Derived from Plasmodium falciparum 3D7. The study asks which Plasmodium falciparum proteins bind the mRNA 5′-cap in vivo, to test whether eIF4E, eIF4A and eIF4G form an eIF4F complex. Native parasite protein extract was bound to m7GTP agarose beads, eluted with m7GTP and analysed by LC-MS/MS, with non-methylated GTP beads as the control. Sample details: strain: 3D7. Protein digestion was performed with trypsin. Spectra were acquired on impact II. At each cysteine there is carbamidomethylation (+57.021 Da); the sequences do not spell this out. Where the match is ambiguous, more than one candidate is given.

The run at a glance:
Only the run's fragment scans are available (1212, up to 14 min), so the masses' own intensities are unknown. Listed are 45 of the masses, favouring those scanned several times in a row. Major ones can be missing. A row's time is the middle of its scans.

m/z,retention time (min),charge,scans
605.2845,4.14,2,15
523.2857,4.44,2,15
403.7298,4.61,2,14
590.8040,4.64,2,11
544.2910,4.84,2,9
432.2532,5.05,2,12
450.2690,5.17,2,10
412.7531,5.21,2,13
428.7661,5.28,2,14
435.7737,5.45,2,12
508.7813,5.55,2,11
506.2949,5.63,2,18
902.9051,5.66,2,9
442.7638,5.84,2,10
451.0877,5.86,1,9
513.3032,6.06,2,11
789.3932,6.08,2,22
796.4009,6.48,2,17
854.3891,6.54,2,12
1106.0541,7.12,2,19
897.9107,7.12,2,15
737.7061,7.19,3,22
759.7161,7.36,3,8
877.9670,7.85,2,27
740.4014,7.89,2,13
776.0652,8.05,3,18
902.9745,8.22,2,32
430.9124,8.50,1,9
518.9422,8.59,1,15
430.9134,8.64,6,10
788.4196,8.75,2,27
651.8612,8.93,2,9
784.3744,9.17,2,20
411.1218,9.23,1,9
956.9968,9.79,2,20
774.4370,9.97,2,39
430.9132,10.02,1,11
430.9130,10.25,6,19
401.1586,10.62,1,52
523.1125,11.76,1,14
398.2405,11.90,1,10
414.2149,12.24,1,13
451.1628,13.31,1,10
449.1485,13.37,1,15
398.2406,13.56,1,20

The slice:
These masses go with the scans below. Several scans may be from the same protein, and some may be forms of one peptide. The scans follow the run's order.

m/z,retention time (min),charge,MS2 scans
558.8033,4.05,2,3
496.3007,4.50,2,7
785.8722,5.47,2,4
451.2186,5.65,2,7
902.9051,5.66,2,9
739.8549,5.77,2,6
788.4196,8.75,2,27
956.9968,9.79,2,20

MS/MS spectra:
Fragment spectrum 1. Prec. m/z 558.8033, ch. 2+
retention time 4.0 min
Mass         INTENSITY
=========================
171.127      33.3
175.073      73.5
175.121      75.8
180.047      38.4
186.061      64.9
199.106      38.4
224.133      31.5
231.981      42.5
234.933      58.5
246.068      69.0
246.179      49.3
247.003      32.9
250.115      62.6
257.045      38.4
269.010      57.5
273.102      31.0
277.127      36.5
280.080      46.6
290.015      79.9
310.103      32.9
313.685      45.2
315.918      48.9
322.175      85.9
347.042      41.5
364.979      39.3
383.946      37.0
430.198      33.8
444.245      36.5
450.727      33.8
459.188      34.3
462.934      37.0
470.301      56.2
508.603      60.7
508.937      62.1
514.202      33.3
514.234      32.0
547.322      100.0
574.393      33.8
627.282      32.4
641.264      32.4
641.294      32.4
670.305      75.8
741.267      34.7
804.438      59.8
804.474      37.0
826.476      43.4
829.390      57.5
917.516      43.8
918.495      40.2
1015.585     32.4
ID: TPNN[Deamidated]DKSLVK (prob. 0.15); or TPNNDKSLVK isolated at M+1 (prob. 0.10); or anything else (prob. 0.75)
A deamidated peptide is hard to tell from a heavier isotope of the unmodified one.
Source protein: Enolase (ENO, Q8IJN7), if the peptide is right
Peak identities for the first candidate: b2 (199.106) | y2 (246.179) | y5 (574.393) | y7 (804.438) | y8 (918.495)

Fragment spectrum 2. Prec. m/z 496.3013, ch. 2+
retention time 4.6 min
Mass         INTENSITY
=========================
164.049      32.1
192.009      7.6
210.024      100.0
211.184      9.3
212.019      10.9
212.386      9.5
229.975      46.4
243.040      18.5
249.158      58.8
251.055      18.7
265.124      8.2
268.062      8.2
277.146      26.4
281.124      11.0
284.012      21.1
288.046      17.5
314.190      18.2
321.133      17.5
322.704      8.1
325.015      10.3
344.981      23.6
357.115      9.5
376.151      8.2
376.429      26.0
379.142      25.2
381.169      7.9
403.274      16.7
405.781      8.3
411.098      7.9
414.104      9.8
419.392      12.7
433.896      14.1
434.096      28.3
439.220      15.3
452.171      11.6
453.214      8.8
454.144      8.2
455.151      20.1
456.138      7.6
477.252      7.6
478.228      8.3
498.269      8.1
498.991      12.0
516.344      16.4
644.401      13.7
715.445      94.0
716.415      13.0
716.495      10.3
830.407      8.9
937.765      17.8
ID: YLAQLAGKK (prob. 0.98)
Source protein: Enolase (ENO, Q8IJN7)
Peak identities: a2 (249.158) | y6-NH3++ (314.190) | y6++ (322.704) | y5 (516.344) | y6 (644.401)

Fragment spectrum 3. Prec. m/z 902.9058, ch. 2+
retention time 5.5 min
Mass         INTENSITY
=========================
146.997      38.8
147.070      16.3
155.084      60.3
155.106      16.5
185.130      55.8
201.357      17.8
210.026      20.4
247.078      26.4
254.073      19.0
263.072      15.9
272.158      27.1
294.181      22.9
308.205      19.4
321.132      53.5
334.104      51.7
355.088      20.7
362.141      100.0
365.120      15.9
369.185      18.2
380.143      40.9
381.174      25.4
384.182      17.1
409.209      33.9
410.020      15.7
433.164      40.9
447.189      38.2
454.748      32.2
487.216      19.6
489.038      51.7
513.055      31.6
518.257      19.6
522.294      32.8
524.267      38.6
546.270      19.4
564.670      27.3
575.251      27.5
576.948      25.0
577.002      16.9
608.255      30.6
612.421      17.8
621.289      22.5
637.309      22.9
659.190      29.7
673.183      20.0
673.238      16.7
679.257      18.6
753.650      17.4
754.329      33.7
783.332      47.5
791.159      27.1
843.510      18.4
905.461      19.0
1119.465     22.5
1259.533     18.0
ID: IAM[Oxidation]DVAASEFYNSENK (prob. 0.90)
Source protein: Enolase (ENO, Q8IJN7)
Peak identities: b2 (185.130) | b4 (447.189) | y6 (754.329) | y11 (1259.533)

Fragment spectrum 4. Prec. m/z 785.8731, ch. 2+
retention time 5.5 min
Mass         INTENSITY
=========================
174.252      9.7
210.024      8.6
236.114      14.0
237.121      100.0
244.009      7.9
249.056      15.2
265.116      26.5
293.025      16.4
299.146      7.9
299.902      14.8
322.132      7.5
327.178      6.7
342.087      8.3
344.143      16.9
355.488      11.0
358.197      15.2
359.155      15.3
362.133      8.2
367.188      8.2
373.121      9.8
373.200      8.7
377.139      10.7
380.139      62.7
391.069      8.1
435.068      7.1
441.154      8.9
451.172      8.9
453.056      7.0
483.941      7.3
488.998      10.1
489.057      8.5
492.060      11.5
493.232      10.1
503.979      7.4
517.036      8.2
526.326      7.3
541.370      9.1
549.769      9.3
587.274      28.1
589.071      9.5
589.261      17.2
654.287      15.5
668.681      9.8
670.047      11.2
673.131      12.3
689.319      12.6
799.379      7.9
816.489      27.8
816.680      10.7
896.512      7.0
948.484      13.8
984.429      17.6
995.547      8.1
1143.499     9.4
ID: TYDLDFKTPNNDK (prob. 0.90)
Source protein: Enolase (ENO, Q8IJN7)
Peak identities: a2 (237.121) | b2 (265.116) | int(DLD) (344.143) | y3-NH3 (359.155) | b3-H2O (362.133) | b3 (380.139) | b4 (493.232) | y5 (587.274) | y7-NH3 (799.379)

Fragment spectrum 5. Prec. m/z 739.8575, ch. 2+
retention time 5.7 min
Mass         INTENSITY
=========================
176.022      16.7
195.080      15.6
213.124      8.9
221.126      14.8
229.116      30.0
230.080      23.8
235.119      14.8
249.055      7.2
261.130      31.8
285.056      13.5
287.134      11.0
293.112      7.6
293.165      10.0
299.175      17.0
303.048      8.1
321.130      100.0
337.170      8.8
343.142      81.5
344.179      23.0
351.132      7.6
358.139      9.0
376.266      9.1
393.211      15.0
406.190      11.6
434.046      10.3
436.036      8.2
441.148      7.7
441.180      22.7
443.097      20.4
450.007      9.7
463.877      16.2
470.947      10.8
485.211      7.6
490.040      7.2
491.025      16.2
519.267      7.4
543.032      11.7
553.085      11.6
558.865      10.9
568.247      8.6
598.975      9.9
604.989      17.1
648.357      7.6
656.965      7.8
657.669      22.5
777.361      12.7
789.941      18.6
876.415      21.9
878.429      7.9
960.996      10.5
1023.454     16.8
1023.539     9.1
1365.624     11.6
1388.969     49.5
ID: IDNLM[Oxidation]VEELDGSK (prob. 0.90)
Source protein: Enolase (ENO, Q8IJN7)
Peak identities: b2 (229.116) | y4 (406.190) | y5 (519.267) | y7 (777.361) | y8 (876.415) | y9 (1023.454) | y12 (1365.624)

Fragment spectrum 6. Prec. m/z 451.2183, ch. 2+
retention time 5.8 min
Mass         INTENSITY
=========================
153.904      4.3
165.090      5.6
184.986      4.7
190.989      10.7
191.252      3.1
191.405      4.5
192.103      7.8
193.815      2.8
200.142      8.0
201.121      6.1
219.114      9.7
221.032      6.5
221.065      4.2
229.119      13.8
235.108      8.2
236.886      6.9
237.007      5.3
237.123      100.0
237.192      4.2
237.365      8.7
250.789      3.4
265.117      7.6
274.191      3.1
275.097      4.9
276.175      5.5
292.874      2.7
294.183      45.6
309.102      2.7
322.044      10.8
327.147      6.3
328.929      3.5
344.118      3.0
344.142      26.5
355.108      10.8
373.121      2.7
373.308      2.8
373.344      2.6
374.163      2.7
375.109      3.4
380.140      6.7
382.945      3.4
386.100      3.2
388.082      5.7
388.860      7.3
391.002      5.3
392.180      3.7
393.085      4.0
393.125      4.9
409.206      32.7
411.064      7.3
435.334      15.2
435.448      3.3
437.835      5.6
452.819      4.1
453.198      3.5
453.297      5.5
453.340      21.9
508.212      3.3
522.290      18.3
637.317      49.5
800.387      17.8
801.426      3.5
ID: TYDLDFK (prob. 0.95)
Source protein: Enolase (ENO, Q8IJN7)
Peak identities: int(DL-CO) (201.121) | int(DL) (229.119) | a2 (237.123) | b2 (265.117) | y2 (294.183) | int(DLD) (344.142) | b3 (380.140) | y3-NH3 (392.180) | y3 (409.206) | y4 (522.290) | y5 (637.317) | y6 (800.387)

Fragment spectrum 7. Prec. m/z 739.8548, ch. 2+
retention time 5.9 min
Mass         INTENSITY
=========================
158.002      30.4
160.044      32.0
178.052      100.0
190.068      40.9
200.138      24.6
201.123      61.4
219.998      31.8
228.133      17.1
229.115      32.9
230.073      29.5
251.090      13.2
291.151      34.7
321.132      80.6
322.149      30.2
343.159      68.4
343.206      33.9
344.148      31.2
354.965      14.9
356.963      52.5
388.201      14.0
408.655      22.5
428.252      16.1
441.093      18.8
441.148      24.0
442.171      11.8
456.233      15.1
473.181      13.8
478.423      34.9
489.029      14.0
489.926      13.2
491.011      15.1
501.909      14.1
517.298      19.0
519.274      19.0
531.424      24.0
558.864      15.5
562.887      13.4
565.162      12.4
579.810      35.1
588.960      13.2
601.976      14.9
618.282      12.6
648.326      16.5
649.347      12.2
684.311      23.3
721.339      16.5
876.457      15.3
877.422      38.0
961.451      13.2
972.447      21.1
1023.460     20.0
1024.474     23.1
The same precursor as scan 5 and at about the same time. The peaks in common include scan 5's b2, y5 and y9.
ID: IDNLM[Oxidation]VEELDGSK (prob. 0.90)
Source protein: Enolase (ENO, Q8IJN7)
Peak identities: a2 (201.123) | b2 (229.115) | b3 (343.159) | y5 (519.274) | y9 (1023.460)

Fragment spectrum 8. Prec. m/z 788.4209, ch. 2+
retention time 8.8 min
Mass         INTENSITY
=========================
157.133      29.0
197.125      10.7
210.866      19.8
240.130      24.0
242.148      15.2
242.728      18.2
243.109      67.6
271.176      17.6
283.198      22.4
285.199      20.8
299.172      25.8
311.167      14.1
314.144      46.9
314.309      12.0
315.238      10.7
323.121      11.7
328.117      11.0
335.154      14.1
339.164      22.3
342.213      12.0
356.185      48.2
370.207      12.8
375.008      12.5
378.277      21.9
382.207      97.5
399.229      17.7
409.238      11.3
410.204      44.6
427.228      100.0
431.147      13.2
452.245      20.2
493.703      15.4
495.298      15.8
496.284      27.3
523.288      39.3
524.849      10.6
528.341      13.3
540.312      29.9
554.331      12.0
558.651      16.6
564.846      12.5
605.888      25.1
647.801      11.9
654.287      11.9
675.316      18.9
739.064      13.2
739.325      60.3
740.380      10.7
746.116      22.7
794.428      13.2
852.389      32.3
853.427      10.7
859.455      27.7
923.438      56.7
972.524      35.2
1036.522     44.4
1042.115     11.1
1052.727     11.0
ID: LGANAILAISM[Oxidation]AVCR (prob. 0.90)
Source protein: Enolase (ENO, Q8IJN7)
Peak identities: b3 (242.148) | int(GAN) (243.109) | int(NAI) (299.172) | int(GANA) (314.144) | b4-NH3 (339.164) | int(ANAI) (370.207) | b5-NH3 (410.204) | b5 (427.228) | b6-NH3 (523.288) | b6 (540.312) | y6-CH4SO (675.316) | y6 (739.325) | y8 (923.438) | y9-CH4SO (972.524) | y9 (1036.522)

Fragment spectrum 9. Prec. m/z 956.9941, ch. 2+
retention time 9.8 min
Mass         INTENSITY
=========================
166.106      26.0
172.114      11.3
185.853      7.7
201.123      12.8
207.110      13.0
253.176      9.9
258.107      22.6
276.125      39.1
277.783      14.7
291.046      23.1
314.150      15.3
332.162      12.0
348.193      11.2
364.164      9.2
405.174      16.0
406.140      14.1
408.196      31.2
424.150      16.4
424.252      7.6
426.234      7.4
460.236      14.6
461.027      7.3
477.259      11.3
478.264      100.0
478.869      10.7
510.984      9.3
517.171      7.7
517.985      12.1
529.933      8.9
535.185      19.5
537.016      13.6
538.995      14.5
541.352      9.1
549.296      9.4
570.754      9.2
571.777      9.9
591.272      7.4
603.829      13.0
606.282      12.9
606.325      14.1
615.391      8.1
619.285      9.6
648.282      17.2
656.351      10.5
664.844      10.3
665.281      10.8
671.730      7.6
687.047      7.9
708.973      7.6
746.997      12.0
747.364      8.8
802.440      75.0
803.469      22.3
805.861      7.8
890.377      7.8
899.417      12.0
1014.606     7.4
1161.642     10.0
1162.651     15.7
ID: LSFQEFM[Oxidation]IVPVGAPSFK (prob. 0.99)
Source protein: Enolase (ENO, Q8IJN7)
Peak identities: b2 (201.123) | int(PSF-H2O) (314.150) | int(PSF) (332.162) | b3 (348.193) | int(FQE) (405.174) | int(EFM[Oxidation]-H2O) (406.140) | int(FM[Oxidation]I) (408.196) | int(EFM[Oxidation]) (424.150) | y4 (478.264) | y5 (549.296) | y6 (606.325) | y8 (802.440) | y10 (1014.606) | y11 (1161.642)

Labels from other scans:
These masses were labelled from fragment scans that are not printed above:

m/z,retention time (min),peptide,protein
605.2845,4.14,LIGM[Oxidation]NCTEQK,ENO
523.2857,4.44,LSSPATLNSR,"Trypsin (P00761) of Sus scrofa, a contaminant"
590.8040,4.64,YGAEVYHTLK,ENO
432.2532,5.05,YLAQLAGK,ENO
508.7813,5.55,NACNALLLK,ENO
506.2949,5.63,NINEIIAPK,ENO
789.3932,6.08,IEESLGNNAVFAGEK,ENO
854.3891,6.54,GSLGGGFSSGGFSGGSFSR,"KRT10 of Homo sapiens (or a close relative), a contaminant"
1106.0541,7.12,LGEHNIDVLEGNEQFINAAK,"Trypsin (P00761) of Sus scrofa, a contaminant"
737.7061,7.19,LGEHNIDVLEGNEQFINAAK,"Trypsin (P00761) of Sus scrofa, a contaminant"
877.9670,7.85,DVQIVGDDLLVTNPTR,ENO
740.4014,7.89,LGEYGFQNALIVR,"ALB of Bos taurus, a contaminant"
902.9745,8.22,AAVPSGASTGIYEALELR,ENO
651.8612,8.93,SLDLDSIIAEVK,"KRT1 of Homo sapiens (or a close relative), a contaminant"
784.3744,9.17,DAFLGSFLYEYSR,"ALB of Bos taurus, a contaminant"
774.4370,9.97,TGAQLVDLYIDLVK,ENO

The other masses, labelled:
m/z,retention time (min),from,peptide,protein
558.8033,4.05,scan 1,TPNN[Deamidated]DKSLVK (only a guess),"ENO, if the peptide is right"
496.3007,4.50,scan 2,YLAQLAGKK,ENO
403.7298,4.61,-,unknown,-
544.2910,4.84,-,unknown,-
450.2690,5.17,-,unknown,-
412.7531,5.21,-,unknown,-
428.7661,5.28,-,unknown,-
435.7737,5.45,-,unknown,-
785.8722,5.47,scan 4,TYDLDFKTPNNDK,ENO
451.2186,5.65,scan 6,TYDLDFK,ENO
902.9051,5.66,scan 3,IAM[Oxidation]DVAASEFYNSENK,ENO
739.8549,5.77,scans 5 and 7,IDNLM[Oxidation]VEELDGSK,ENO
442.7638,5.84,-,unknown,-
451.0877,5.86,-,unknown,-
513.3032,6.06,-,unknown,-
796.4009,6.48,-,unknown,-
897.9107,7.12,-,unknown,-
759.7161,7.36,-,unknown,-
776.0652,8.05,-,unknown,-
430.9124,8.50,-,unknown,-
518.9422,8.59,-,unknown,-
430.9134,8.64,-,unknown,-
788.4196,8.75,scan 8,LGANAILAISM[Oxidation]AVCR,ENO
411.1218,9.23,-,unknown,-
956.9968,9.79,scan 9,LSFQEFM[Oxidation]IVPVGAPSFK,ENO
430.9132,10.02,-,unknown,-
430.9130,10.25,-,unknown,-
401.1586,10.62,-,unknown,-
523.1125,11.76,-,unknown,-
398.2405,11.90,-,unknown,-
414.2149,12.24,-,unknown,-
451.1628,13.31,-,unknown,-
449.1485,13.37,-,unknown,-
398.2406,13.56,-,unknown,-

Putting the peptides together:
- Scans 2, 3, 4, 5, 6, 7, 8 and 9: 7 peptides of Enolase (ENO, Q8IJN7). These scans cover residues 90-102, 112-126, 139-147, 171-187 and 250-278 of its 446 residues. Scan 1 may belong here too.